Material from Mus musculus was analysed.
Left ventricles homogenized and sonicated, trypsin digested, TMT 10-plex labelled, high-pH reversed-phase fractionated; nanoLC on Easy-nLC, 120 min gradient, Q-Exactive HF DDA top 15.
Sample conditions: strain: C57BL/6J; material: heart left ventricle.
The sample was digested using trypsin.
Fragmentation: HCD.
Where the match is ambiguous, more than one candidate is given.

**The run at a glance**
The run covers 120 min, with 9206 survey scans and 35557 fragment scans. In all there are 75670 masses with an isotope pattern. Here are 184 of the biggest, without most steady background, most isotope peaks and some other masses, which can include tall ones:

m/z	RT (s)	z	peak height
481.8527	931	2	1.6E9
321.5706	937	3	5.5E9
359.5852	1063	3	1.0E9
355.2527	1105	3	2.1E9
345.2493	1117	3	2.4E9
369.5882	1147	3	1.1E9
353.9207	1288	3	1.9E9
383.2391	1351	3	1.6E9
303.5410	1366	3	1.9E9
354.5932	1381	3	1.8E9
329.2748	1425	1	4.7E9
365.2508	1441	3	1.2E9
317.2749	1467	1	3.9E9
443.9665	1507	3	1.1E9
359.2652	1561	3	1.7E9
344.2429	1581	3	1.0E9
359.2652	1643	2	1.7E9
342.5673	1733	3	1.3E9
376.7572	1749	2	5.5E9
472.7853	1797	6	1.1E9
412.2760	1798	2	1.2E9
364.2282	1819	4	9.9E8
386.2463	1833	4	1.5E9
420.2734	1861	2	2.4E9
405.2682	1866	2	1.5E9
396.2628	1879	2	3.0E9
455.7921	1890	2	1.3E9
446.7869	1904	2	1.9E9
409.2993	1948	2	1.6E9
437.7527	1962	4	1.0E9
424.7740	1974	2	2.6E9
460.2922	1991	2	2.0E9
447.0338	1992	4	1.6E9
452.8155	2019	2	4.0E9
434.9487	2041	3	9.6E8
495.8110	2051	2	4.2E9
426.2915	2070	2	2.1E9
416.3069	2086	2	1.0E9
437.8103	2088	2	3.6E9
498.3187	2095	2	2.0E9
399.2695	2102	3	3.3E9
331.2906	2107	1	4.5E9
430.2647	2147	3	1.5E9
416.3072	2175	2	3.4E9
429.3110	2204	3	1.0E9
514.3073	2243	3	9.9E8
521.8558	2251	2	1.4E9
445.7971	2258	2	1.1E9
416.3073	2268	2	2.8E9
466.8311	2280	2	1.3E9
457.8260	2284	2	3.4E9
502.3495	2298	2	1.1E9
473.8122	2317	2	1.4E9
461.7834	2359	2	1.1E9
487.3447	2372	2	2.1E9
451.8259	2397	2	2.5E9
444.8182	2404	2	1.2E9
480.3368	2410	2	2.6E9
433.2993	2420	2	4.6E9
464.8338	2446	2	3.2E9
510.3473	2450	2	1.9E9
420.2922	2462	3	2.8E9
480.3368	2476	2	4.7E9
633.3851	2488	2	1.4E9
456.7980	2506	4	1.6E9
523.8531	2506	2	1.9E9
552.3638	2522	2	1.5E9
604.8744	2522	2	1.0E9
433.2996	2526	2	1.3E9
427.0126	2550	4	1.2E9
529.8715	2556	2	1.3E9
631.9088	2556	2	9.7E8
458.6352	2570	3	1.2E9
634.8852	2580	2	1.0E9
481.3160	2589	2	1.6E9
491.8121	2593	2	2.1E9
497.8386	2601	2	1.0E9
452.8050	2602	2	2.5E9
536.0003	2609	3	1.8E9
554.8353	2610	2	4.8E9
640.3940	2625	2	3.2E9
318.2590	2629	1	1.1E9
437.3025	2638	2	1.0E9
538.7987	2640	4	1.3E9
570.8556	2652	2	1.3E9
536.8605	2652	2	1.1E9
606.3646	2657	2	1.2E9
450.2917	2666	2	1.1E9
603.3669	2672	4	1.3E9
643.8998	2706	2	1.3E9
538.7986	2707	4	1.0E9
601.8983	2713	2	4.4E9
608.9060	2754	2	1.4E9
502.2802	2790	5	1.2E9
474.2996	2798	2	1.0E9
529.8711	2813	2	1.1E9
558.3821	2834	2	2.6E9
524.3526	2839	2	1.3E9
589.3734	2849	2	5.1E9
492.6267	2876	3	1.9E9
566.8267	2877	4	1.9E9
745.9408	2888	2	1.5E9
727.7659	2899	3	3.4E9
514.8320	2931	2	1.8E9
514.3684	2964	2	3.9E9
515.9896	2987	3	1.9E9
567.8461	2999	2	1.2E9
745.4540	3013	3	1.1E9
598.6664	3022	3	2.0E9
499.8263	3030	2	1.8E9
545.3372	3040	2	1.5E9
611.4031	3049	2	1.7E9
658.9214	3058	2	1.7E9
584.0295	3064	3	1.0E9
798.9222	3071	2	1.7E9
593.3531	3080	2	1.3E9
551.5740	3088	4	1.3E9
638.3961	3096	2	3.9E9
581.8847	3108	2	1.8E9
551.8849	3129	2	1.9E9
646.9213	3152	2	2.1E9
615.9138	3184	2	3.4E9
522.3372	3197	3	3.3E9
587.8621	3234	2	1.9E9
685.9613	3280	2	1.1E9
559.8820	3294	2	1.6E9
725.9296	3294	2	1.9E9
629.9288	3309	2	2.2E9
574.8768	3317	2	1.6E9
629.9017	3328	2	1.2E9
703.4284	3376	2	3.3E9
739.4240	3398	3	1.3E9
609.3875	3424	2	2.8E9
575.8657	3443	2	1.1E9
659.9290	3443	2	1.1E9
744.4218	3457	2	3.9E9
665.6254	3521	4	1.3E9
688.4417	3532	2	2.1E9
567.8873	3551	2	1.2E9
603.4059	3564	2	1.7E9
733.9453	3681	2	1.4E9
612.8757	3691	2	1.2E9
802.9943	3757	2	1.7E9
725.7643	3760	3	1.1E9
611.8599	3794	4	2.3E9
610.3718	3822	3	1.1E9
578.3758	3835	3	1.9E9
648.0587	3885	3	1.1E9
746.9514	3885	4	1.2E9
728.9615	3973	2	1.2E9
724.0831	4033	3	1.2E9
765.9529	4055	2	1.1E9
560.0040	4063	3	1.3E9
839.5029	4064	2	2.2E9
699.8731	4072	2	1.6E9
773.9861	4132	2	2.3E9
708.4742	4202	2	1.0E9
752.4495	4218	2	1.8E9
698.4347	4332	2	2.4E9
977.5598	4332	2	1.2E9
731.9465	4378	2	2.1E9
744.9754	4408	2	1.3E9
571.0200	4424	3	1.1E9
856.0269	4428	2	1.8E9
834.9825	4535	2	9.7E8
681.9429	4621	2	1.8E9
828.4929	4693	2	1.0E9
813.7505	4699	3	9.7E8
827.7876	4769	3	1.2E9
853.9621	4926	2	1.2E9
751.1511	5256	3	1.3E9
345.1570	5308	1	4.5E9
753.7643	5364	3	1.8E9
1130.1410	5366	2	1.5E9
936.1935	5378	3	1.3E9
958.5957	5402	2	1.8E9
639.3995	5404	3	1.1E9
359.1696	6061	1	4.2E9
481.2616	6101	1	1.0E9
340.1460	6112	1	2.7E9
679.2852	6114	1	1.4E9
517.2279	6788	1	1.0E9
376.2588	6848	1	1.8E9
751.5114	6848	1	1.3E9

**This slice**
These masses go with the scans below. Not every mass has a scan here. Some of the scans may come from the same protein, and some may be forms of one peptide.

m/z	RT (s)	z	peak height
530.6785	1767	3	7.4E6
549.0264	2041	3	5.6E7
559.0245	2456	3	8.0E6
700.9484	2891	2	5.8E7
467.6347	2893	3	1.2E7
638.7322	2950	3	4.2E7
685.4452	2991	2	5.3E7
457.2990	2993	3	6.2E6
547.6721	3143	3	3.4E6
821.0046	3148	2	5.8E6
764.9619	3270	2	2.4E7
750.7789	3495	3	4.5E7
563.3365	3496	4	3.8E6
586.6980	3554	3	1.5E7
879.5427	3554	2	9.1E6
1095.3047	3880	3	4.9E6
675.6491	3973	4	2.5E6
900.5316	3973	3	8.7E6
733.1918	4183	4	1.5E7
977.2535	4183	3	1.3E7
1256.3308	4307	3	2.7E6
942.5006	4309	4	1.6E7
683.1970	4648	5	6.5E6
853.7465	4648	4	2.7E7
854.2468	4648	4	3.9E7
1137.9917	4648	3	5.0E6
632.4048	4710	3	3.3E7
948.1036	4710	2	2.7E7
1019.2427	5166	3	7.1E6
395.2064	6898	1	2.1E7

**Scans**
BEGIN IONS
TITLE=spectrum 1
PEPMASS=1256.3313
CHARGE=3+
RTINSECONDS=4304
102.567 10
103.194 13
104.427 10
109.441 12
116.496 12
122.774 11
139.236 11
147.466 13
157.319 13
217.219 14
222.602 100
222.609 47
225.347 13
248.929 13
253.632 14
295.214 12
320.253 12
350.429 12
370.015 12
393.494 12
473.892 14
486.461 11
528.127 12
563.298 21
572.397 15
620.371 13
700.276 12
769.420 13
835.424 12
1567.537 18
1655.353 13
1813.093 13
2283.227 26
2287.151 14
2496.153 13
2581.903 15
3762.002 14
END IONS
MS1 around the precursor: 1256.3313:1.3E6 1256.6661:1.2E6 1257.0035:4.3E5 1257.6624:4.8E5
Proposed peptide: [TMT6plex]-AFPSHLENPLASVQPGLMSC[Carbamidomethyl]PQTLSNTSPVK[TMT6plex] selected as M+1 (55%); else another sequence or form (45%)
Fragment annotation: 572.397 = y3 +PVK[TMT6plex] | 769.420 = b5 | 563.298 = b8²⁺ +LEN

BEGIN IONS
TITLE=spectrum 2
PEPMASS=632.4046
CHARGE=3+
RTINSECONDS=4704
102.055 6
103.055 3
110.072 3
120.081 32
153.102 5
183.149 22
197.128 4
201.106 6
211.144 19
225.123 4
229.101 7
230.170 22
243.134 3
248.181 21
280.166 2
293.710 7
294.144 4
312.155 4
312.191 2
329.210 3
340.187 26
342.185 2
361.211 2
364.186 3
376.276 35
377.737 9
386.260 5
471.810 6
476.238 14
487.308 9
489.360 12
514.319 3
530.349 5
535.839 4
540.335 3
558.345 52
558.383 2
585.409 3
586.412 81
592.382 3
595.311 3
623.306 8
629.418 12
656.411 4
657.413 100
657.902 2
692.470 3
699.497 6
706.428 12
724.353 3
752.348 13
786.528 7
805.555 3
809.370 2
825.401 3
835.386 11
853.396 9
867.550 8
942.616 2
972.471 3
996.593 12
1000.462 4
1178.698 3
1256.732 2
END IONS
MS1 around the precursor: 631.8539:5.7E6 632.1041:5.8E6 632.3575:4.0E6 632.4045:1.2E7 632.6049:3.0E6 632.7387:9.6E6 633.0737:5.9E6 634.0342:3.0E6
Proposed peptide: [TMT6plex]-GVTAVPLEISLPLK[TMT6plex] (99%)
Fragment annotation: 376.276 = y1 +K[TMT6plex] | 489.360 = y2 +L | 586.412 = y3 +P | 293.710 = y3²⁺ | 699.497 = y4 +L | 786.528 = y5 +S | 386.260 = b2 +[TMT6plex]-GV | 487.308 = b3 +T | 558.345 = b4 +A | 657.413 = b5 +V | 867.550 = b7 +PL | 996.593 = b8 +E | 540.335 = b4-H2O | 1178.698 = b10-H2O | 530.349 = a4 | 629.418 = a5 | 183.149 = int PL-CO | 197.128 = int VP | 211.144 = int PL | 225.123 = int LE-H2O | 243.134 = int LE | 340.187 = int PLE | 102.055 = imm(E) | 230.170 = intact tag

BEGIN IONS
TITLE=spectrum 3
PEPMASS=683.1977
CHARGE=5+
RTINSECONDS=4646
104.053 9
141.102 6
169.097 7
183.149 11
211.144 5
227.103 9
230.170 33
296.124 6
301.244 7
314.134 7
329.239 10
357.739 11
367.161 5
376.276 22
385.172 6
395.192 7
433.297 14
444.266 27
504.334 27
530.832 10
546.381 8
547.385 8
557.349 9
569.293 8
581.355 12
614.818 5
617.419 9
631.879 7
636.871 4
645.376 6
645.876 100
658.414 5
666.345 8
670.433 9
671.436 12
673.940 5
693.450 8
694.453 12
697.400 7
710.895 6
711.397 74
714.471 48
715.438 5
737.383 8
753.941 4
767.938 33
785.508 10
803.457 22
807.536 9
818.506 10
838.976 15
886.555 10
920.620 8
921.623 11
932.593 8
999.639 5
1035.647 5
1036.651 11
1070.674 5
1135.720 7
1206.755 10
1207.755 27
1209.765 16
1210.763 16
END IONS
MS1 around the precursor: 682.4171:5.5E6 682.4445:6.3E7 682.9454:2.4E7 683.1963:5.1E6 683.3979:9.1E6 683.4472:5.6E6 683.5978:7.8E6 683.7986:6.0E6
Proposed peptide: [TMT6plex]-K[TMT6plex]GPTAFTEMLAAPAPESALAITAPIQK[TMT6plex] (99%)
Fragment annotation: 376.276 = y1 +K[TMT6plex] | 504.334 = y2 +Q | 617.419 = y3 +I | 714.471 = y4 +P | 357.739 = y4²⁺ | 785.508 = y5 +A | 886.555 = y6 +T | 999.639 = y7 +I | 1070.674 = y8 +A | 530.832 = b6²⁺ | 581.355 = b7²⁺ +T | 645.876 = b8²⁺ +E | 711.397 = b9²⁺ +M | 767.938 = b10²⁺ +L | 803.457 = b11²⁺ +A | 838.976 = b12²⁺ +A | 636.871 = b8-H2O²⁺ | 141.102 = int AP-CO | 169.097 = int AP | 183.149 = int PI-CO | 211.144 = int PI | 227.103 = int PE | 296.124 = int PES-H2O | 314.134 = int PES | 385.172 = int APES | 395.192 = int PAPE | 569.293 = int PESALA | 104.053 = imm(M) | 230.170 = intact tag
Likely also present: [TMT6plex]-VDLLFLGK[TMT6plex] (2+, m/z 681.94): 433.297 = y2 | 444.266 = b2 | 546.381 = y3 | 557.349 = b3 | 670.433 = b4 | 693.450 = y4

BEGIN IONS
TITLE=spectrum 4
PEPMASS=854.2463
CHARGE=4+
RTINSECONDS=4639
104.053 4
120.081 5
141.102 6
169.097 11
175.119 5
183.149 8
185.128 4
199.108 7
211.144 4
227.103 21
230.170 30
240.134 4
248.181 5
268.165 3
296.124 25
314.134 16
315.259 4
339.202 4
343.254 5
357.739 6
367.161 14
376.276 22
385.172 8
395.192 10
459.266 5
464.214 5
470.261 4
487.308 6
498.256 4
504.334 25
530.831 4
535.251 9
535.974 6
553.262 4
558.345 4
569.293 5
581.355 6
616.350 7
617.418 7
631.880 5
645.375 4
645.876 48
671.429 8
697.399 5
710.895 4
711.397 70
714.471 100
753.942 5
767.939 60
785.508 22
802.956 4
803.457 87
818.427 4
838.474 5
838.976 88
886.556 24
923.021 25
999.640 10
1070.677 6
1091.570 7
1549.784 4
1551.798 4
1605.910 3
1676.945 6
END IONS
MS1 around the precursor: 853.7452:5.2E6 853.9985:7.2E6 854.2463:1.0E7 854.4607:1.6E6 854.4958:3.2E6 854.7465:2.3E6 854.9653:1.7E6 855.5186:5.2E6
Proposed peptide: [TMT6plex]-K[TMT6plex]GPTAFTEMLAAPAPESALAITAPIQK[TMT6plex] selected as M+2 (99%)
Fragment annotation: 376.276 = y1 +K[TMT6plex] | 504.334 = y2 +Q | 617.418 = y3 +I | 714.471 = y4 +P | 357.739 = y4²⁺ | 785.508 = y5 +A | 886.556 = y6 +T | 999.640 = y7 +I | 1070.677 = y8 +A | 530.831 = b6²⁺ | 581.355 = b7²⁺ +T | 645.876 = b8²⁺ +E | 711.397 = b9²⁺ +M | 767.939 = b10²⁺ +L | 1605.910 = b11 +A | 803.457 = b11²⁺ | 1676.945 = b12 +A | 838.976 = b12²⁺ | 923.021 = b14²⁺ +PA | 487.308 = y2-NH3 | 141.102 = int AP-CO | 169.097 = int AP | 183.149 = int PI-CO | 185.128 = int LA | 199.108 = int PT | 211.144 = int PI | 227.103 = int PE | 240.134 = int AAP | 296.124 = int PES-H2O | 314.134 = int PES | 339.202 = int PIQ | 385.172 = int APES | 395.192 = int PAPE | 498.256 = int PESAL | 553.262 = int PAPESA | 569.293 = int PESALA | 104.053 = imm(M) | 120.081 = imm(F) | 230.170 = intact tag

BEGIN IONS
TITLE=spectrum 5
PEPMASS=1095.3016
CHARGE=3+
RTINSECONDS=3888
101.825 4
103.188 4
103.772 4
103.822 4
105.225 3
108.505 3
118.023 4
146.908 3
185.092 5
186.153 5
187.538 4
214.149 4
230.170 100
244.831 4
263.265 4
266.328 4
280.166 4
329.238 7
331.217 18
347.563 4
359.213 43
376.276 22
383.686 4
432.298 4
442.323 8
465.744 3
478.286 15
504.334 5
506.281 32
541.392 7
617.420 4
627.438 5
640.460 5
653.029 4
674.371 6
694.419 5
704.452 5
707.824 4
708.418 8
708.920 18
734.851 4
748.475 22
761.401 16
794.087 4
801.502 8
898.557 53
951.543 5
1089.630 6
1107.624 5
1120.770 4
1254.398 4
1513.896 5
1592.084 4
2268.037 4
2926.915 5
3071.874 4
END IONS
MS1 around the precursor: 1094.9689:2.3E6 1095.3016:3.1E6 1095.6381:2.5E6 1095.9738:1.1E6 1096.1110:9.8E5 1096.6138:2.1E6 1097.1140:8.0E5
Proposed peptide: [TMT6plex]-EFPASPSIK[TMT6plex]PVTTSLAQTAPPSLQK[TMT6plex] selected as M+1 (60%); else [TMT6plex]-EFPASPSIK[TMT6plex]PVTTSLAQ[Deamidated]TAPPSLQK[TMT6plex] (30%)
The extra dalton could be deamidation or an isotope peak.
Fragment annotation under the best match: 376.276 = y1 +K[TMT6plex] | 504.334 = y2 +Q | 617.420 = y3 +L | 704.452 = y4 +S | 801.502 = y5 +P | 898.557 = y6 +P | 359.213 = b1 +[TMT6plex]-E | 506.281 = b2 +F | 674.371 = b4 +PA | 761.401 = b5 +S | 708.418 = b9²⁺ | 331.217 = a1 | 478.286 = a2 | 185.092 = int SP | 230.170 = intact tag | 708.920 = b9²⁺+i

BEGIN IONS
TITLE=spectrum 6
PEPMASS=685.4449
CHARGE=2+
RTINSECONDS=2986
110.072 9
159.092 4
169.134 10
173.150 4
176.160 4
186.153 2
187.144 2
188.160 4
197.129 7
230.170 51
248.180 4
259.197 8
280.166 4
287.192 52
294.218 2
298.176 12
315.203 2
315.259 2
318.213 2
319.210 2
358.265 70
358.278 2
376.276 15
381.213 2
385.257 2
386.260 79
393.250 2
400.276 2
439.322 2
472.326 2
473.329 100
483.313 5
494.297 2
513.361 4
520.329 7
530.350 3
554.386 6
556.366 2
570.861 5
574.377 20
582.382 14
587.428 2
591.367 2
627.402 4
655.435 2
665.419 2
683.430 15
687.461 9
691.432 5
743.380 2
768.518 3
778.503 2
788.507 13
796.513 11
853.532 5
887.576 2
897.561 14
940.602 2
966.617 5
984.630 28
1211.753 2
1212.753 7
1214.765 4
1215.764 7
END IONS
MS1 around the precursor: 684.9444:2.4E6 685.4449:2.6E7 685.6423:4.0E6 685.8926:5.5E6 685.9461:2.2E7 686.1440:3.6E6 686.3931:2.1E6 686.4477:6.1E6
Proposed peptide: [TMT6plex]-GVPVTLTPK[TMT6plex] (99%)
Fragment annotation: 376.276 = y1 +K[TMT6plex] | 473.329 = y2 +P | 574.377 = y3 +T | 687.461 = y4 +L | 788.507 = y5 +T | 887.576 = y6 +V | 984.630 = y7 +P | 287.192 = b1 +[TMT6plex]-G | 386.260 = b2 +V | 483.313 = b3 +P | 582.382 = b4 +V | 683.430 = b5 +T | 796.513 = b6 +L | 897.561 = b7 +T | 556.366 = y3-H2O | 966.617 = y7-H2O | 665.419 = b5-H2O | 778.503 = b6-H2O | 259.197 = a1 | 358.265 = a2 | 554.386 = a4 | 655.435 = a5 | 768.518 = a6 | 169.134 = int VP-CO | 197.129 = int VP | 280.166 = int PVT-H2O | 298.176 = int PVT | 230.170 = intact tag

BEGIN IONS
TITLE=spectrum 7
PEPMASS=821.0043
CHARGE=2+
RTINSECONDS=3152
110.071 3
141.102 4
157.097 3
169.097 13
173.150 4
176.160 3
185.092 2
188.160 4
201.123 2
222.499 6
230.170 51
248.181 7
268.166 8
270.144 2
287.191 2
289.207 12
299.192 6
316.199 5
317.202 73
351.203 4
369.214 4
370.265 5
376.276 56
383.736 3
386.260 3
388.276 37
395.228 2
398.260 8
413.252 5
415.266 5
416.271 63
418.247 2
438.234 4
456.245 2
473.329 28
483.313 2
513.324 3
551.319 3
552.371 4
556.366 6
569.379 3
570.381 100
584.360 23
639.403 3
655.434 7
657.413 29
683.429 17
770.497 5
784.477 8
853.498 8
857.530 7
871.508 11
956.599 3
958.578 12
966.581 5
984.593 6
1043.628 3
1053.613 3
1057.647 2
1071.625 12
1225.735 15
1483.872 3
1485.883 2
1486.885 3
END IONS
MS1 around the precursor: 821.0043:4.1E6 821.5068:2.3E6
Proposed peptide: [TMT6plex]-SVPAVTSLSPPK[TMT6plex] (99%)
Fragment annotation: 376.276 = y1 +K[TMT6plex] | 473.329 = y2 +P | 570.381 = y3 +P | 657.413 = y4 +S | 770.497 = y5 +L | 857.530 = y6 +S | 958.578 = y7 +T | 1057.647 = y8 +V | 1225.735 = y10 +PA | 317.202 = b1 +[TMT6plex]-S | 416.271 = b2 +V | 513.324 = b3 +P | 584.360 = b4 +A | 683.429 = b5 +V | 784.477 = b6 +T | 871.508 = b7 +S | 984.593 = b8 +L | 1071.625 = b9 +S | 552.371 = y3-H2O | 639.403 = y4-H2O | 398.260 = b2-H2O | 853.498 = b7-H2O | 966.581 = b8-H2O | 1053.613 = b9-H2O | 289.207 = a1 | 388.276 = a2 | 556.366 = a4 | 655.434 = a5 | 956.599 = a8 | 1043.628 = a9 | 141.102 = int PA-CO | 157.097 = int SP-CO | 169.097 = int PA | 185.092 = int SP | 201.123 = int VT | 268.166 = int VPA | 369.214 = int PAVT | 395.228 = int LSPP | 456.245 = int PAVTS | 230.170 = intact tag

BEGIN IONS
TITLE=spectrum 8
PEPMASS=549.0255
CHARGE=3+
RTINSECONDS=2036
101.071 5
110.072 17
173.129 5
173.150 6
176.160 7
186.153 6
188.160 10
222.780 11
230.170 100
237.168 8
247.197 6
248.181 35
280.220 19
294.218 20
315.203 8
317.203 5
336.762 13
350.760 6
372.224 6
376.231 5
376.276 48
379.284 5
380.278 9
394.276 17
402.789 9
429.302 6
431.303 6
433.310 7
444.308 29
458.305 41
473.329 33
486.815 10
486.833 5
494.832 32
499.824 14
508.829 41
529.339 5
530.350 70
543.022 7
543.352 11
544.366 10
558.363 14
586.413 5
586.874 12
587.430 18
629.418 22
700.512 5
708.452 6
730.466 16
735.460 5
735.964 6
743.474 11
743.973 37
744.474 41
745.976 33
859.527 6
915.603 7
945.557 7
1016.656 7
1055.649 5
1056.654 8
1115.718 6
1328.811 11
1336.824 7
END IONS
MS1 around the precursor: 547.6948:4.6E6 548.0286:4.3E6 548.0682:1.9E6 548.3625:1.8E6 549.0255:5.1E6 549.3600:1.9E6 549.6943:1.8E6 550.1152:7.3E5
Proposed peptide: [TMT6plex]-K[TMT6plex]LSQTVGPK[TMT6plex] (99%)
Fragment annotation: 376.276 = y1 +K[TMT6plex] | 473.329 = y2 +P | 237.168 = y2²⁺ | 530.350 = y3 +G | 629.418 = y4 +V | 730.466 = y5 +T | 945.557 = y7 +SQ | 587.430 = b1 +[TMT6plex]-K[TMT6plex] | 294.218 = b1²⁺ | 700.512 = b2 +L | 350.760 = b2²⁺ | 394.276 = b3²⁺ +S | 915.603 = b4 +Q | 458.305 = b4²⁺ | 1016.656 = b5 +T | 508.829 = b5²⁺ | 1115.718 = b6 +V | 558.363 = b6²⁺ | 586.874 = b7²⁺ +G | 499.824 = b5-H2O²⁺ | 543.022 = prec-H2O³⁺ | 543.352 = prec-NH3³⁺ | 101.071 = imm(Q) | 230.170 = intact tag

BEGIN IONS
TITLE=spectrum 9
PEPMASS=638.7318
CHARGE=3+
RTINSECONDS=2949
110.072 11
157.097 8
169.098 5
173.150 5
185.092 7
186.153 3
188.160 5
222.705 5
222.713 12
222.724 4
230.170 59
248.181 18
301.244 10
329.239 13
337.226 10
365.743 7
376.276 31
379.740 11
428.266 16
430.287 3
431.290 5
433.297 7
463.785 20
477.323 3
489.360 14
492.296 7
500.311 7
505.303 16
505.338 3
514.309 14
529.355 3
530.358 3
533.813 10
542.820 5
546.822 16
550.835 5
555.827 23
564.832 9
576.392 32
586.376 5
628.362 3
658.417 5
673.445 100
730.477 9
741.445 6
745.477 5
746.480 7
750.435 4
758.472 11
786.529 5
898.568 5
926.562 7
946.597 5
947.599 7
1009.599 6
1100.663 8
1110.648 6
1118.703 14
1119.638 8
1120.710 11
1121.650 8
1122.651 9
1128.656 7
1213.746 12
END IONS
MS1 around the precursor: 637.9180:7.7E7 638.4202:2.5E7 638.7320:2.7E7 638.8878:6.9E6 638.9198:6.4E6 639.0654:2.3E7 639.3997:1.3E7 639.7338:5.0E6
Proposed peptide: [TMT6plex]-RASTLPATTLPSLK[TMT6plex] (99%)
Fragment annotation: 376.276 = y1 +K[TMT6plex] | 489.360 = y2 +L | 576.392 = y3 +S | 673.445 = y4 +P | 337.226 = y4²⁺ | 786.529 = y5 +L | 758.472 = b5 | 379.740 = b5²⁺ | 428.266 = b6²⁺ +P | 926.562 = b7 +A | 463.785 = b7²⁺ | 514.309 = b8²⁺ +T | 1128.656 = b9 +T | 564.832 = b9²⁺ | 628.362 = b4-NH3 | 741.445 = b5-NH3 | 1009.599 = b8-H2O | 505.303 = b8-H2O²⁺ | 1110.648 = b9-H2O | 555.827 = b9-H2O²⁺ | 730.477 = a5 | 898.568 = a7 | 1100.663 = a9 | 157.097 = int PS-CO | 169.098 = int PA | 185.092 = int PS | 230.170 = intact tag

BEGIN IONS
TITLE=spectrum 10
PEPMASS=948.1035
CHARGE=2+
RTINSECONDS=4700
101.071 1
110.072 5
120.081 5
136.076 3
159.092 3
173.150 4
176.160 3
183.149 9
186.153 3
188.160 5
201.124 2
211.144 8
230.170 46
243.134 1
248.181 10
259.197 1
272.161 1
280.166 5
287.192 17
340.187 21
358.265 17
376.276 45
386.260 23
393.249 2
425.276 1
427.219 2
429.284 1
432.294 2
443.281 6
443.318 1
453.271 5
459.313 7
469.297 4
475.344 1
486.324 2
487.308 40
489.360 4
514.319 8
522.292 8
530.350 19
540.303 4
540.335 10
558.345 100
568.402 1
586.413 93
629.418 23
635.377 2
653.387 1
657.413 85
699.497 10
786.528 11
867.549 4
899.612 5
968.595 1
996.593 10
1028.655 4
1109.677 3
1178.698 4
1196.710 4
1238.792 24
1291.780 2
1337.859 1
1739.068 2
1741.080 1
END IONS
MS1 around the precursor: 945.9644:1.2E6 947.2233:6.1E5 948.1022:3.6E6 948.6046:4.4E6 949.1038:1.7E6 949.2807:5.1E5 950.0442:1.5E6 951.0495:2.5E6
The same neutral mass as scan 2, at another charge and at about the same time. The peaks in common include scan 2's b5, b7, b8, y1, y2, y3, y4 and y5.
Proposed peptide: [TMT6plex]-GVTAVPLEISLPLK[TMT6plex] (99%)
Fragment annotation: 376.276 = y1 +K[TMT6plex] | 489.360 = y2 +L | 586.413 = y3 +P | 699.497 = y4 +L | 786.528 = y5 +S | 899.612 = y6 +I | 1028.655 = y7 +E | 1238.792 = y9 +PL | 1337.859 = y10 +V | 287.192 = b1 +[TMT6plex]-G | 386.260 = b2 +V | 487.308 = b3 +T | 558.345 = b4 +A | 657.413 = b5 +V | 867.549 = b7 +PL | 996.593 = b8 +E | 1109.677 = b9 +I | 1196.710 = b10 +S | 568.402 = y3-H2O | 469.297 = b3-H2O | 540.335 = b4-H2O | 1178.698 = b10-H2O | 1291.780 = b11-H2O | 259.197 = a1 | 358.265 = a2 | 459.313 = a3 | 530.350 = a4 | 629.418 = a5 | 968.595 = a8 | 183.149 = int PL-CO | 201.124 = int VT | 211.144 = int PL | 243.134 = int LE | 272.161 = int VTA | 340.187 = int PLE | 453.271 = int PLEI | 540.303 = int PLEIS | 653.387 = int PLEISL | 230.170 = intact tag

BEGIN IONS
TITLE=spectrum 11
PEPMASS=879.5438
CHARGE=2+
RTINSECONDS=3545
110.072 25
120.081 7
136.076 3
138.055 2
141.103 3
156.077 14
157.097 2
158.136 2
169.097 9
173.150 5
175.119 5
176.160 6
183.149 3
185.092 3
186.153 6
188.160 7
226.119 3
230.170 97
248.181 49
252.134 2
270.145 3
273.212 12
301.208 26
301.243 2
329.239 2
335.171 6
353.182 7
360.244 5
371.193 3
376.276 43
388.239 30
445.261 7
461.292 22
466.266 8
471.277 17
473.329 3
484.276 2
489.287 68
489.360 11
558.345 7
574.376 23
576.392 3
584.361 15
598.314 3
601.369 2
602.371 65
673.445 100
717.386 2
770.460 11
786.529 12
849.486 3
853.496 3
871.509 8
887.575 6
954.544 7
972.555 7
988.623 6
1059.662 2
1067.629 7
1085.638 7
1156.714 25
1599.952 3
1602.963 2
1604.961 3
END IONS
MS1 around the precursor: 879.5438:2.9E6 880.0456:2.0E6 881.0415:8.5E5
Compared with scan 9, this peptide measures about 156.10 Da lighter. Recurring here: that scan's y1, y2, y3, y4 and y5. Moved by the same mass: scan 9's b5 to 602.371 (b4 here), b7 to 770.460 (b6 here), b9 to 972.555 (b8 here).
Proposed peptide: [TMT6plex]-ASTLPATTLPSLK[TMT6plex] (99%)
Fragment annotation: 376.276 = y1 +K[TMT6plex] | 489.360 = y2 +L | 576.392 = y3 +S | 673.445 = y4 +P | 786.529 = y5 +L | 887.575 = y6 +T | 988.623 = y7 +T | 1059.662 = y8 +A | 1156.714 = y9 +P | 301.208 = b1 +[TMT6plex]-A | 388.239 = b2 +S | 489.287 = b3 +T | 602.371 = b4 +L | 770.460 = b6 +PA | 871.509 = b7 +T | 972.555 = b8 +T | 1085.638 = b9 +L | 471.277 = b3-H2O | 584.361 = b4-H2O | 853.496 = b7-H2O | 954.544 = b8-H2O | 1067.629 = b9-H2O | 273.212 = a1 | 360.244 = a2 | 461.292 = a3 | 574.376 = a4 | 141.103 = int PA-CO | 157.097 = int PS-CO | 169.097 = int PA | 185.092 = int PS | 252.134 = int PAT-H2O | 270.145 = int PAT | 371.193 = int PATT | 484.276 = int PATTL | 230.170 = intact tag

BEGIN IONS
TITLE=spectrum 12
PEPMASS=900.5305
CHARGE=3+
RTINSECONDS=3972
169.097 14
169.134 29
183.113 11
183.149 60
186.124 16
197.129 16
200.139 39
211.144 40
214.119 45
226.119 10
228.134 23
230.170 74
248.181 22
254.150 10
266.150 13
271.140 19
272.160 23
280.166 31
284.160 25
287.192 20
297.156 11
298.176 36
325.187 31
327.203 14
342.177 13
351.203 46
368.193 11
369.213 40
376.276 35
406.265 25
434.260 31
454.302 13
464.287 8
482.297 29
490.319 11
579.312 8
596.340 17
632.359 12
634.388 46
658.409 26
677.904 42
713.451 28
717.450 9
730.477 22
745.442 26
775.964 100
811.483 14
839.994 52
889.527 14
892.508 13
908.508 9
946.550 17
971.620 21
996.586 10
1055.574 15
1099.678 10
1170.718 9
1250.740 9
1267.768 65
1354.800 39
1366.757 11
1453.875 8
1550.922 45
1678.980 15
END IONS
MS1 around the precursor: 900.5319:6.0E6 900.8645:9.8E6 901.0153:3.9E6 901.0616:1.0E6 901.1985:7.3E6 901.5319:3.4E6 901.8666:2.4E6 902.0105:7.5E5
Proposed peptide: NLPISALVNVGAPVSPAQAGLPTRK[TMT6plex] (99%)
Fragment annotation: 376.276 = y1 +K[TMT6plex] | 730.477 = y4 +PTR | 971.620 = y7 +AGL | 1099.678 = y8 +Q | 1170.718 = y9 +A | 1267.768 = y10 +P | 634.388 = y10²⁺ | 1354.800 = y11 +S | 677.904 = y11²⁺ | 1453.875 = y12 +V | 1550.922 = y13 +P | 775.964 = y13²⁺ | 811.483 = y14²⁺ +A | 1678.980 = y15 +G | 839.994 = y15²⁺ | 889.527 = y16²⁺ +V | 946.550 = y17²⁺ +N | 228.134 = b2 +NL | 325.187 = b3 +P | 596.340 = b6 +ISA | 713.451 = y4-NH3 | 1250.740 = y10-NH3 | 579.312 = b6-NH3 | 200.139 = a2 | 169.097 = int AP | 169.134 = int PV-CO | 183.149 = int LP-CO | 186.124 = int VN-CO | 197.129 = int PV | 211.144 = int LP | 214.119 = int VN | 226.119 = int GAP | 254.150 = int ISA-H2O | 266.150 = int PVS-H2O | 271.140 = int NVG | 272.160 = int ISA | 280.166 = int PIS-H2O | 284.160 = int PVS | 297.156 = int PAQ | 298.176 = int PIS | 327.203 = int LVN | 342.177 = int NVGA | 368.193 = int PAQA | 369.213 = int PISA | 482.297 = int PISAL | 230.170 = intact tag

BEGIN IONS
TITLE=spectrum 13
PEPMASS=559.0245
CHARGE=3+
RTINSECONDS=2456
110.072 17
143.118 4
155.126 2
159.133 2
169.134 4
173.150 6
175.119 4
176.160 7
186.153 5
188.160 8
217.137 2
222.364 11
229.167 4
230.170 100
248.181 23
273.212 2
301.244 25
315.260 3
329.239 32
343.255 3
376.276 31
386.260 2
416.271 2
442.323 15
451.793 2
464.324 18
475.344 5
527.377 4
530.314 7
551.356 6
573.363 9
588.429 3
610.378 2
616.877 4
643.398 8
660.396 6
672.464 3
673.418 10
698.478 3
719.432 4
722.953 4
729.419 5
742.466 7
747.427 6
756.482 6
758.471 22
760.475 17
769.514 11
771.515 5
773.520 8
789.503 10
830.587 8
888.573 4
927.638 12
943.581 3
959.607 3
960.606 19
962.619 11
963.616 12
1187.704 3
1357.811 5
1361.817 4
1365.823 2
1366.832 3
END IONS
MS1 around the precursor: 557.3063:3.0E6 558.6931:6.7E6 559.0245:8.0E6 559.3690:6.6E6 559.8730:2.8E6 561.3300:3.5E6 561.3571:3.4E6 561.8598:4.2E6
Proposed peptide: [TMT6plex]-VLMSSPPK[TMT6plex]K[TMT6plex] selected as M+1 (99%)
Fragment annotation: 376.276 = y1 +K[TMT6plex] | 830.587 = y3 +PK[TMT6plex] | 927.638 = y4 +P | 464.324 = y4²⁺ | 551.356 = y6²⁺ +SS | 616.877 = y7²⁺ +M | 673.418 = y8²⁺ +L | 329.239 = b1 +[TMT6plex]-V | 442.323 = b2 +L | 573.363 = b3 +M | 660.396 = b4 +S | 747.427 = b5 +S | 729.419 = b5-H2O | 301.244 = a1 | 719.432 = a5 | 230.170 = intact tag

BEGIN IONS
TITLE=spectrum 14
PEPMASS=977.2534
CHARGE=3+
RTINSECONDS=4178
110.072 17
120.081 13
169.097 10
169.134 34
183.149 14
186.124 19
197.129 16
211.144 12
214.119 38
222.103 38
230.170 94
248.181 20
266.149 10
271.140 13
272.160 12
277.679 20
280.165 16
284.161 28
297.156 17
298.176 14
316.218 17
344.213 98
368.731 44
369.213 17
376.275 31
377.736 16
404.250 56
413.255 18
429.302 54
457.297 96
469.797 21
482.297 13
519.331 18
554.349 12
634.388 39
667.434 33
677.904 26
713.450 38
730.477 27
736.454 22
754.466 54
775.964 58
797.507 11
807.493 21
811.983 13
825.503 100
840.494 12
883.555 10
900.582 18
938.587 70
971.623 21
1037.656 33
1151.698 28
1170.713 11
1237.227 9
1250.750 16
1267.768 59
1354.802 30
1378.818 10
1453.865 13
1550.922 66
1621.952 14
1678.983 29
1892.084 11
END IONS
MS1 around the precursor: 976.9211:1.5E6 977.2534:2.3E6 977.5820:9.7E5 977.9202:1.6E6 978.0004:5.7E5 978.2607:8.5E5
Proposed peptide: [TMT6plex]-NLPISALVNVGAPVSPAQAGLPTRK[TMT6plex] selected as M+1 (99%)
Fragment annotation: 376.275 = y1 +K[TMT6plex] | 730.477 = y4 +PTR | 900.582 = y6 +GL | 971.623 = y7 +A | 1170.713 = y9 +AQ | 1267.768 = y10 +P | 634.388 = y10²⁺ | 1354.802 = y11 +S | 677.904 = y11²⁺ | 1453.865 = y12 +V | 1550.922 = y13 +P | 775.964 = y13²⁺ | 1621.952 = y14 +A | 1678.983 = y15 +G | 1892.084 = y17 +NV | 344.213 = b1 +[TMT6plex]-N | 457.297 = b2 +L | 554.349 = b3 +P | 667.434 = b4 +I | 754.466 = b5 +S | 825.503 = b6 +A | 938.587 = b7 +L | 1037.656 = b8 +V | 1151.698 = b9 +N | 1378.818 = b12 +VGA | 713.450 = y4-NH3 | 883.555 = y6-NH3 | 736.454 = b5-H2O | 807.493 = b6-H2O | 316.218 = a1 | 429.302 = a2 | 797.507 = a6 | 169.097 = int AP | 169.134 = int PV-CO | 183.149 = int LP-CO | 186.124 = int VN-CO | 197.129 = int PV | 211.144 = int LP | 214.119 = int VN | 266.149 = int PVS-H2O | 271.140 = int NVG | 272.160 = int ISA | 280.165 = int PIS-H2O | 284.161 = int PVS | 297.156 = int PAQ | 298.176 = int PIS | 369.213 = int PISA | 482.297 = int PISAL | 230.170 = intact tag

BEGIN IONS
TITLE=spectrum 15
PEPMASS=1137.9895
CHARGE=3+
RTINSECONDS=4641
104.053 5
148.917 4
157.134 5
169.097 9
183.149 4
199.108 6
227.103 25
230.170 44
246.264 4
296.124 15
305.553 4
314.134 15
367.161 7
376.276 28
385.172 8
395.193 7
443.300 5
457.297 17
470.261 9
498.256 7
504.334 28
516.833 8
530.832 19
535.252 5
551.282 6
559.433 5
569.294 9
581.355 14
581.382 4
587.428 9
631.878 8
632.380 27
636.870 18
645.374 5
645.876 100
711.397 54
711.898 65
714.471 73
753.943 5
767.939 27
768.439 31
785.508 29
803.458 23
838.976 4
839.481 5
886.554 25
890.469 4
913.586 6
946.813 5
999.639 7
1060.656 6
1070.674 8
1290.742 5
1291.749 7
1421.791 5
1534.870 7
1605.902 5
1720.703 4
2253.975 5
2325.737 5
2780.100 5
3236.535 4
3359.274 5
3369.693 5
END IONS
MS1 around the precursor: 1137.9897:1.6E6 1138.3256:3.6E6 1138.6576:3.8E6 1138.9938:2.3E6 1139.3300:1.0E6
The same neutral mass as scan 3, in a different charge state and at about the same time. The peaks in common include that scan's b12²⁺, y1, y2, y4, y5, y6, y7 and y8.
Proposed peptide: [TMT6plex]-K[TMT6plex]GPTAFTEMLAAPAPESALAITAPIQK[TMT6plex] (99%)
Fragment annotation: 376.276 = y1 +K[TMT6plex] | 504.334 = y2 +Q | 714.471 = y4 +PI | 785.508 = y5 +A | 886.554 = y6 +T | 999.639 = y7 +I | 1070.674 = y8 +A | 587.428 = b1 +[TMT6plex]-K[TMT6plex] | 913.586 = b5 | 457.297 = b5²⁺ | 1060.656 = b6 +F | 530.832 = b6²⁺ | 581.355 = b7²⁺ +T | 1290.742 = b8 +E | 645.876 = b8²⁺ | 1421.791 = b9 +M | 711.397 = b9²⁺ | 1534.870 = b10 +L | 767.939 = b10²⁺ | 1605.902 = b11 +A | 803.458 = b11²⁺ | 838.976 = b12²⁺ +A | 636.870 = b8-H2O²⁺ | 559.433 = a1 | 169.097 = int AP | 199.108 = int PT | 227.103 = int PE | 296.124 = int PES-H2O | 314.134 = int PES | 385.172 = int APES | 395.193 = int PAPE | 498.256 = int PESAL | 569.294 = int PESALA | 104.053 = imm(M) | 230.170 = intact tag | 711.898 = b9²⁺+i | 768.439 = b10²⁺+i | 839.481 = b12²⁺+i | 1291.749 = b8+i

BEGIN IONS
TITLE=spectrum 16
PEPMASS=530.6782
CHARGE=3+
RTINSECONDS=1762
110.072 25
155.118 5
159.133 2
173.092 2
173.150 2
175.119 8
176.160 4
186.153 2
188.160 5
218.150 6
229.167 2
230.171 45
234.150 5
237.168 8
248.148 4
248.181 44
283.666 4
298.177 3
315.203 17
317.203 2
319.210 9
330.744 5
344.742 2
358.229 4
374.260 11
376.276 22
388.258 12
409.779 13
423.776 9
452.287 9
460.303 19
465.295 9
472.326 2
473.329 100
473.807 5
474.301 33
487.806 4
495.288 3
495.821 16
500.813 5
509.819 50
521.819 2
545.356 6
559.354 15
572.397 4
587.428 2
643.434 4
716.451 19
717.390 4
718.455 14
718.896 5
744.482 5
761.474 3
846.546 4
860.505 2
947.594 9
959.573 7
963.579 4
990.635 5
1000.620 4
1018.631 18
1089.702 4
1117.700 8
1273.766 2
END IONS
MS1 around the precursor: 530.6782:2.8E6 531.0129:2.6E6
Proposed peptide: [TMT6plex]-K[TMT6plex]TSATAVPK[TMT6plex] (99%)
Fragment annotation: 376.276 = y1 +K[TMT6plex] | 473.329 = y2 +P | 237.168 = y2²⁺ | 572.397 = y3 +V | 643.434 = y4 +A | 744.482 = y5 +T | 587.428 = b1 +[TMT6plex]-K[TMT6plex] | 344.742 = b2²⁺ +T | 388.258 = b3²⁺ +S | 846.546 = b4 +A | 423.776 = b4²⁺ | 947.594 = b5 +T | 474.301 = b5²⁺ | 1018.631 = b6 +A | 509.819 = b6²⁺ | 1117.700 = b7 +V | 559.354 = b7²⁺ | 465.295 = b5-H2O²⁺ | 1000.620 = b6-H2O | 500.813 = b6-H2O²⁺ | 990.635 = a6 | 1089.702 = a7 | 173.092 = int AT | 230.171 = intact tag

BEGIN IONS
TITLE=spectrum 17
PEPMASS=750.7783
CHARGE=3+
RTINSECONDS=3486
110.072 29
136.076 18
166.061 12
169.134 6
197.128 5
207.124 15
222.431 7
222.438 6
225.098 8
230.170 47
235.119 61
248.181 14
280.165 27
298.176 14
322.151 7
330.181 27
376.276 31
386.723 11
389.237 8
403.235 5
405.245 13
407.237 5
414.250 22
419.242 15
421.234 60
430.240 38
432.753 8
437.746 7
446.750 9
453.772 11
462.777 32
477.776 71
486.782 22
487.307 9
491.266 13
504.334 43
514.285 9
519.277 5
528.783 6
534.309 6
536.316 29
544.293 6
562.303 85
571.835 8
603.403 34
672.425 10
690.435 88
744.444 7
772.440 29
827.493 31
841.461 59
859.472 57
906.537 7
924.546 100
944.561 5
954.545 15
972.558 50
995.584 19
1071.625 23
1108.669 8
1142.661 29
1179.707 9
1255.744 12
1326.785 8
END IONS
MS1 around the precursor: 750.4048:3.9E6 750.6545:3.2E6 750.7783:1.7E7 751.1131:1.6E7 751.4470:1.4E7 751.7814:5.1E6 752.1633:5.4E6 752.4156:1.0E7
Proposed peptide: [TMT6plex]-SSSAPLSLVALAPHSVQK[TMT6plex] (99%)
Fragment annotation: 376.276 = y1 +K[TMT6plex] | 504.334 = y2 +Q | 603.403 = y3 +V | 690.435 = y4 +S | 827.493 = y5 +H | 414.250 = y5²⁺ | 924.546 = y6 +P | 462.777 = y6²⁺ | 995.584 = y7 +A | 1108.669 = y8 +L | 1179.707 = y9 +A | 491.266 = b3 +[TMT6plex]-SSS | 562.303 = b4 +A | 772.440 = b6 +PL | 859.472 = b7 +S | 972.558 = b8 +L | 1071.625 = b9 +V | 1142.661 = b10 +A | 1255.744 = b11 +L | 1326.785 = b12 +A | 487.307 = y2-NH3 | 672.425 = y4-H2O | 405.245 = y5-H2O²⁺ | 906.537 = y6-H2O | 453.772 = y6-H2O²⁺ | 544.293 = b4-H2O | 841.461 = b7-H2O | 954.545 = b8-H2O | 534.309 = a4 | 744.444 = a6 | 944.561 = a8 | 207.124 = int PH-CO | 225.098 = int HS | 235.119 = int PH | 280.165 = int PLS-H2O | 298.176 = int PLS | 322.151 = int PHS | 419.242 = int LAPH | 110.072 = imm(H) | 230.170 = intact tag

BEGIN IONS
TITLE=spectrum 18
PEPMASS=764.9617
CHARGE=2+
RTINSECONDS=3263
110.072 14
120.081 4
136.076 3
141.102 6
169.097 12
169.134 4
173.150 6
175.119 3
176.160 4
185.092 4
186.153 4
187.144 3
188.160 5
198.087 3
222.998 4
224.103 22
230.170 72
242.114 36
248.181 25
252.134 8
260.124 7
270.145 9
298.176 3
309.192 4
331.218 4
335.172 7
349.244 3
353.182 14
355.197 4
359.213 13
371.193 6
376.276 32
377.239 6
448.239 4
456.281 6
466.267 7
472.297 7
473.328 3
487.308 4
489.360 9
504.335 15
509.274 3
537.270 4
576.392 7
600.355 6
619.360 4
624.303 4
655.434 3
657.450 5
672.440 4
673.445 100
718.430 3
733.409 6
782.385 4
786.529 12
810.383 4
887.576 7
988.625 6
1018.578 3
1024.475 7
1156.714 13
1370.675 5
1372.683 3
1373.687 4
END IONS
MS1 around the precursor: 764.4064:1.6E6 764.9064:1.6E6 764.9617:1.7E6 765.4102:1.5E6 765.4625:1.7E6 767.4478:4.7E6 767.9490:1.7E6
Compared with scan 11, the neutral mass is about 229.16 Da lighter. Recurring here: scan 11's y1, y2, y3, y4, y5, y6, y7 and y9. Shifted by that mass: that scan's b3 to 260.124.
Proposed peptide: ASTLPATTLPSLK[TMT6plex] (99%)
Fragment annotation: 376.276 = y1 +K[TMT6plex] | 489.360 = y2 +L | 576.392 = y3 +S | 673.445 = y4 +P | 786.529 = y5 +L | 887.576 = y6 +T | 988.625 = y7 +T | 1156.714 = y9 +PA | 260.124 = b3 +AST | 655.434 = y4-H2O | 242.114 = b3-H2O | 355.197 = b4-H2O | 252.134 = int PAT-H2O | 270.145 = int PAT | 298.176 = int LPS | 371.193 = int PATT | 230.170 = intact tag

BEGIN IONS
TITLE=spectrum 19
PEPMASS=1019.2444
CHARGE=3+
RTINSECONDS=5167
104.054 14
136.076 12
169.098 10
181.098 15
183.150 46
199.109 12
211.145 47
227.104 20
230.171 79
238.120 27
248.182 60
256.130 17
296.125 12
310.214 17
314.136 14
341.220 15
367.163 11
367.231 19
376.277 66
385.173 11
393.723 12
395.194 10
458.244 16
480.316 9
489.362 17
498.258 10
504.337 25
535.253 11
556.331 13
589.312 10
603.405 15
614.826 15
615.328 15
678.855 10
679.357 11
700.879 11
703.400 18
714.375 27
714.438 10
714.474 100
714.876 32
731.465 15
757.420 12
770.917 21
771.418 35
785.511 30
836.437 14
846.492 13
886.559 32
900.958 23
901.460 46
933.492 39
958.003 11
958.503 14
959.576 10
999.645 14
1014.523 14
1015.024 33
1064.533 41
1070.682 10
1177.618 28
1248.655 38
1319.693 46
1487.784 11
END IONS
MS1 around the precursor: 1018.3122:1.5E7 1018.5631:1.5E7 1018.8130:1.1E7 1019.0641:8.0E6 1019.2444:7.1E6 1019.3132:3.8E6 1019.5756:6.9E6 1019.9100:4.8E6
Proposed peptide: [TMT6plex]-GPTAFTEMLAAPAPESALAITAPIQK[TMT6plex] selected as M+1 (99%)
Fragment annotation: 376.277 = y1 +K[TMT6plex] | 504.337 = y2 +Q | 714.474 = y4 +PI | 785.511 = y5 +A | 886.559 = y6 +T | 999.645 = y7 +I | 1070.682 = y8 +A | 556.331 = b4 | 703.400 = b5 +F | 933.492 = b7 +TE | 1064.533 = b8 +M | 1177.618 = b9 +L | 1248.655 = b10 +A | 1319.693 = b11 +A | 1487.784 = b13 +PA | 296.125 = int PES-H2O | 314.136 = int PES | 385.173 = int APES | 395.194 = int PAPE | 498.258 = int PESAL | 104.054 = imm(M) | 230.171 = intact tag

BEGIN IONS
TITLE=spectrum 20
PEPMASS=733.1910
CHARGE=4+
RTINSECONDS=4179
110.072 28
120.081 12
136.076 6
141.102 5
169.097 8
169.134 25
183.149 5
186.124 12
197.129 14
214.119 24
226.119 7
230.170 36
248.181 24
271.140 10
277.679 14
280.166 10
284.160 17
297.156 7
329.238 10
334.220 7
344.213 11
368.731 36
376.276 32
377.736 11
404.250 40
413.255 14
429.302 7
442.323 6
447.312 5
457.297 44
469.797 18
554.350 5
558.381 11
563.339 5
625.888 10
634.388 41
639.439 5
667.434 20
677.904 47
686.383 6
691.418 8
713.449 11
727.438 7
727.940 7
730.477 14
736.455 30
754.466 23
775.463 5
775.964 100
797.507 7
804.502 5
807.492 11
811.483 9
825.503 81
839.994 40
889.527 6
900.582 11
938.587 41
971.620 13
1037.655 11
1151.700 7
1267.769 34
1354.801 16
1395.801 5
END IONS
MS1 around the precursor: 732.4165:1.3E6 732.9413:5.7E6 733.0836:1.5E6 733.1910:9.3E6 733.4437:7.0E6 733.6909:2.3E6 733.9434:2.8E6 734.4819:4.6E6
Proposed peptide: [TMT6plex]-NLPISALVNVGAPVSPAQAGLPTRK[TMT6plex] selected as M+1 (99%)
Fragment annotation: 376.276 = y1 +K[TMT6plex] | 730.477 = y4 +PTR | 900.582 = y6 +GL | 971.620 = y7 +A | 1267.769 = y10 +PAQ | 634.388 = y10²⁺ | 1354.801 = y11 +S | 677.904 = y11²⁺ | 727.438 = y12²⁺ +V | 775.964 = y13²⁺ +P | 811.483 = y14²⁺ +A | 839.994 = y15²⁺ +G | 889.527 = y16²⁺ +V | 344.213 = b1 +[TMT6plex]-N | 457.297 = b2 +L | 554.350 = b3 +P | 667.434 = b4 +I | 754.466 = b5 +S | 825.503 = b6 +A | 938.587 = b7 +L | 1037.655 = b8 +V | 1151.700 = b9 +N | 713.449 = y4-NH3 | 736.455 = b5-H2O | 807.492 = b6-H2O | 429.302 = a2 | 639.439 = a4 | 797.507 = a6 | 141.102 = int AP-CO | 169.097 = int AP | 169.134 = int PV-CO | 186.124 = int VN-CO | 197.129 = int PV | 214.119 = int VN | 226.119 = int GAP | 271.140 = int NVG | 284.160 = int PVS | 297.156 = int PAQ | 230.170 = intact tag | 727.940 = y12²⁺+i

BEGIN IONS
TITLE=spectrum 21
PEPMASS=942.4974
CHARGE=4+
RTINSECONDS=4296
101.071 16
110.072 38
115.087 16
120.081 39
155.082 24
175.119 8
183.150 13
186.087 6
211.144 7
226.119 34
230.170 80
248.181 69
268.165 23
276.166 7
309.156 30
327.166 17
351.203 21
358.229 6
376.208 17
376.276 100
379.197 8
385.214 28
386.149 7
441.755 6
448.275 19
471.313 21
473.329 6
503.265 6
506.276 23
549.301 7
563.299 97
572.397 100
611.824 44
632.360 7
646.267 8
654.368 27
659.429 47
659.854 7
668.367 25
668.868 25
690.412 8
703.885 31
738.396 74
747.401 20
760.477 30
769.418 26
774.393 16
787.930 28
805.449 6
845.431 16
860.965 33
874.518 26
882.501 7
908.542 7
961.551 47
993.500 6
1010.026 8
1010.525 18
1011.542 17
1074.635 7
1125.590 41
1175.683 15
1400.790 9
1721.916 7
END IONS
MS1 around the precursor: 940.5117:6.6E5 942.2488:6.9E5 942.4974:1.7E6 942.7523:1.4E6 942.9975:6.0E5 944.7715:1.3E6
Proposed peptide: [TMT6plex]-AFPSHLENPLASVQPGLMSC[Carbamidomethyl]PQTLSNTSPVK[TMT6plex] selected as M+1 (95%)
Fragment annotation: 376.276 = y1 +K[TMT6plex] | 572.397 = y3 +PV | 659.429 = y4 +S | 760.477 = y5 +T | 874.518 = y6 +N | 961.551 = y7 +S | 1074.635 = y8 +L | 1175.683 = y9 +T | 1400.790 = y11 +PQ | 448.275 = b2 +[TMT6plex]-AF | 632.360 = b4 +PS | 769.418 = b5 +H | 385.214 = b5²⁺ | 882.501 = b6 +L | 441.755 = b6²⁺ | 1011.542 = b7 +E | 506.276 = b7²⁺ | 1125.590 = b8 +N | 563.299 = b8²⁺ | 611.824 = b9²⁺ +P | 668.367 = b10²⁺ +L | 703.885 = b11²⁺ +A | 747.401 = b12²⁺ +S | 860.965 = b14²⁺ +VQ | 376.208 = b5-H2O²⁺ | 659.854 = b10-NH3²⁺ | 738.396 = b12-H2O²⁺ | 787.930 = b13-H2O²⁺ | 155.082 = int PG | 183.150 = int PL-CO | 211.144 = int PL | 226.119 = int QP | 268.165 = int PGL | 309.156 = int PQT-H2O | 327.166 = int PQT | 386.149 = int C[Carbamidomethyl]PQ | 646.267 = int PGLMSC[Carbamidomethyl] | 101.071 = imm(Q) | 110.072 = imm(H) | 120.081 = imm(F) | 230.170 = intact tag | 668.868 = b10²⁺+i

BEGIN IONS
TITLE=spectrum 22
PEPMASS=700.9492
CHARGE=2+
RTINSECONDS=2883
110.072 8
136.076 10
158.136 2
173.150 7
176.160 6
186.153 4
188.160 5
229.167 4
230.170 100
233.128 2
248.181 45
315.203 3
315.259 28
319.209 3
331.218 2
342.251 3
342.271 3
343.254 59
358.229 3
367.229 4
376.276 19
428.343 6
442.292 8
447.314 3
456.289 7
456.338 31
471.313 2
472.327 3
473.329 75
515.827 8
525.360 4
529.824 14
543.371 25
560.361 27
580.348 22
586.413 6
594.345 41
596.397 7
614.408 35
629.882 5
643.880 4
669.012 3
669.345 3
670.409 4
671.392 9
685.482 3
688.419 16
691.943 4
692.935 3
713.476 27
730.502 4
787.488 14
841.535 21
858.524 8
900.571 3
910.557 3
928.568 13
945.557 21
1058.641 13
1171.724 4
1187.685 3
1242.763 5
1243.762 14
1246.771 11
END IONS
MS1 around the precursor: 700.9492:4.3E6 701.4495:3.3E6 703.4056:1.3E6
Proposed peptide: [TMT6plex]-LISAVQSPK[TMT6plex] (99%)
Fragment annotation: 376.276 = y1 +K[TMT6plex] | 473.329 = y2 +P | 560.361 = y3 +S | 688.419 = y4 +Q | 787.488 = y5 +V | 858.524 = y6 +A | 945.557 = y7 +S | 1058.641 = y8 +I | 529.824 = y8²⁺ | 343.254 = b1 +[TMT6plex]-L | 456.338 = b2 +I | 543.371 = b3 +S | 614.408 = b4 +A | 713.476 = b5 +V | 841.535 = b6 +Q | 928.568 = b7 +S | 670.409 = y4-H2O | 671.392 = y4-NH3 | 525.360 = b3-H2O | 596.397 = b4-H2O | 910.557 = b7-H2O | 315.259 = a1 | 428.343 = a2 | 586.413 = a4 | 685.482 = a5 | 900.571 = a7 | 691.943 = prec-H2O²⁺ | 230.170 = intact tag

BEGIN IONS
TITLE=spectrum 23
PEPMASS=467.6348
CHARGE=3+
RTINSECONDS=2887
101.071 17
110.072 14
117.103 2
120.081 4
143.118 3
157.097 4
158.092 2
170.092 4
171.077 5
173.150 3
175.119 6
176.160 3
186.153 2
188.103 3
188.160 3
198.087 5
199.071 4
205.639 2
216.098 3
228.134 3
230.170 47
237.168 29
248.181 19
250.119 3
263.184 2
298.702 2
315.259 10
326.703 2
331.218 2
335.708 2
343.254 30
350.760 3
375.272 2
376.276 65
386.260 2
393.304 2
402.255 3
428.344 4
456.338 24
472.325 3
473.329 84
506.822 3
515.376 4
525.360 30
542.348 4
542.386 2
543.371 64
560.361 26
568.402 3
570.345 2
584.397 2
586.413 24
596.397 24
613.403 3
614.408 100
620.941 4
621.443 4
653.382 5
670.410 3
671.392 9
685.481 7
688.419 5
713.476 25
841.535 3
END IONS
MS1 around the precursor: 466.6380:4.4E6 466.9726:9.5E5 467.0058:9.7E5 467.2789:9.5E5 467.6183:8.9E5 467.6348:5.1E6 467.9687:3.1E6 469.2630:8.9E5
The same neutral mass as scan 22, at another charge and at about the same time. The peaks in common include that scan's b3, b4, b5, b6, y1, y2, y3 and y4.
Proposed peptide: [TMT6plex]-LISAVQSPK[TMT6plex] (99%)
Fragment annotation: 376.276 = y1 +K[TMT6plex] | 473.329 = y2 +P | 237.168 = y2²⁺ | 560.361 = y3 +S | 688.419 = y4 +Q | 343.254 = b1 +[TMT6plex]-L | 456.338 = b2 +I | 543.371 = b3 +S | 614.408 = b4 +A | 713.476 = b5 +V | 841.535 = b6 +Q | 542.348 = y3-H2O | 670.410 = y4-H2O | 671.392 = y4-NH3 | 335.708 = y4-H2O²⁺ | 525.360 = b3-H2O | 596.397 = b4-H2O | 315.259 = a1 | 428.344 = a2 | 515.376 = a3 | 586.413 = a4 | 685.481 = a5 | 188.103 = int QS-CO | 198.087 = int QS-H2O | 216.098 = int QS | 228.134 = int VQ | 101.071 = imm(Q) | 230.170 = intact tag

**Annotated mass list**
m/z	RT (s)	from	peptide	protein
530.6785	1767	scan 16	[TMT6plex]-K[TMT6plex]TSATAVPK[TMT6plex]	Naca
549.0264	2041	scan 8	[TMT6plex]-K[TMT6plex]LSQTVGPK[TMT6plex]	Naca
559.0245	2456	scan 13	[TMT6plex]-VLMSSPPK[TMT6plex]K[TMT6plex] selected as M+1	Naca
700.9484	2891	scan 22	[TMT6plex]-LISAVQSPK[TMT6plex]	Naca
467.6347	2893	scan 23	[TMT6plex]-LISAVQSPK[TMT6plex]	Naca
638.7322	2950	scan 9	[TMT6plex]-RASTLPATTLPSLK[TMT6plex]	Naca
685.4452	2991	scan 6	[TMT6plex]-GVPVTLTPK[TMT6plex]	Naca
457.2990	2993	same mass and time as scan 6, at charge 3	[TMT6plex]-GVPVTLTPK[TMT6plex]	Naca
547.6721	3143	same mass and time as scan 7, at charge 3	[TMT6plex]-SVPAVTSLSPPK[TMT6plex]	Naca
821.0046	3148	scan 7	[TMT6plex]-SVPAVTSLSPPK[TMT6plex]	Naca
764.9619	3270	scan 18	ASTLPATTLPSLK[TMT6plex]	Naca
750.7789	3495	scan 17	[TMT6plex]-SSSAPLSLVALAPHSVQK[TMT6plex]	Naca
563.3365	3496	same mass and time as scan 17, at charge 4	[TMT6plex]-SSSAPLSLVALAPHSVQK[TMT6plex]	Naca
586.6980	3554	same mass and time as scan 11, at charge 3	[TMT6plex]-ASTLPATTLPSLK[TMT6plex]	Naca
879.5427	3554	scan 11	[TMT6plex]-ASTLPATTLPSLK[TMT6plex]	Naca
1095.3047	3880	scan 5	[TMT6plex]-EFPASPSIK[TMT6plex]PVTTSLAQTAPPSLQK[TMT6plex] selected as M+1 (uncertain)	Naca
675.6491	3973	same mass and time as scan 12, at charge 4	NLPISALVNVGAPVSPAQAGLPTRK[TMT6plex]	Naca
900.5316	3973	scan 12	NLPISALVNVGAPVSPAQAGLPTRK[TMT6plex]	Naca
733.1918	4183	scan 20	[TMT6plex]-NLPISALVNVGAPVSPAQAGLPTRK[TMT6plex] selected as M+1	Naca
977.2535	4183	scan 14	[TMT6plex]-NLPISALVNVGAPVSPAQAGLPTRK[TMT6plex] selected as M+1	Naca
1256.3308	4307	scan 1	[TMT6plex]-AFPSHLENPLASVQPGLMSC[Carbamidomethyl]PQTLSNTSPVK[TMT6plex] selected as M+1 (uncertain)	Naca, if the peptide is right
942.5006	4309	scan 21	[TMT6plex]-AFPSHLENPLASVQPGLMSC[Carbamidomethyl]PQTLSNTSPVK[TMT6plex] selected as M+1	Naca
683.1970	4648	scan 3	[TMT6plex]-K[TMT6plex]GPTAFTEMLAAPAPESALAITAPIQK[TMT6plex]	Naca
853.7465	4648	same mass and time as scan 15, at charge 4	[TMT6plex]-K[TMT6plex]GPTAFTEMLAAPAPESALAITAPIQK[TMT6plex]	Naca
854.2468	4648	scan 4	[TMT6plex]-K[TMT6plex]GPTAFTEMLAAPAPESALAITAPIQK[TMT6plex] selected as M+2	Naca
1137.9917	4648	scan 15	[TMT6plex]-K[TMT6plex]GPTAFTEMLAAPAPESALAITAPIQK[TMT6plex]	Naca
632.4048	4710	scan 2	[TMT6plex]-GVTAVPLEISLPLK[TMT6plex]	Naca
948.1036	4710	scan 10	[TMT6plex]-GVTAVPLEISLPLK[TMT6plex]	Naca
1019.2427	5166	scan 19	[TMT6plex]-GPTAFTEMLAAPAPESALAITAPIQK[TMT6plex] selected as M+1	Naca
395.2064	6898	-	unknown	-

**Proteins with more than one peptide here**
- Scans 2, 3, 4, 5, 6, 7, 8, 9, 10, 11, 12, 13, 14, 15, 16, 17, 18, 19, 20, 21, 22 and 23: 15 peptides of Nascent polypeptide-associated complex subunit alpha, muscle-specific form (Naca, P70670). These scans cover residues 128-145, 205-235, 480-504, 802-810, 825-833, 843-854, 1046-1059, 1265-1273, 1435-1443, 1600-1624, 1711-1719, 1725-1738 and 1780-1806 of its 2187 residues. Scan 1 may belong here too.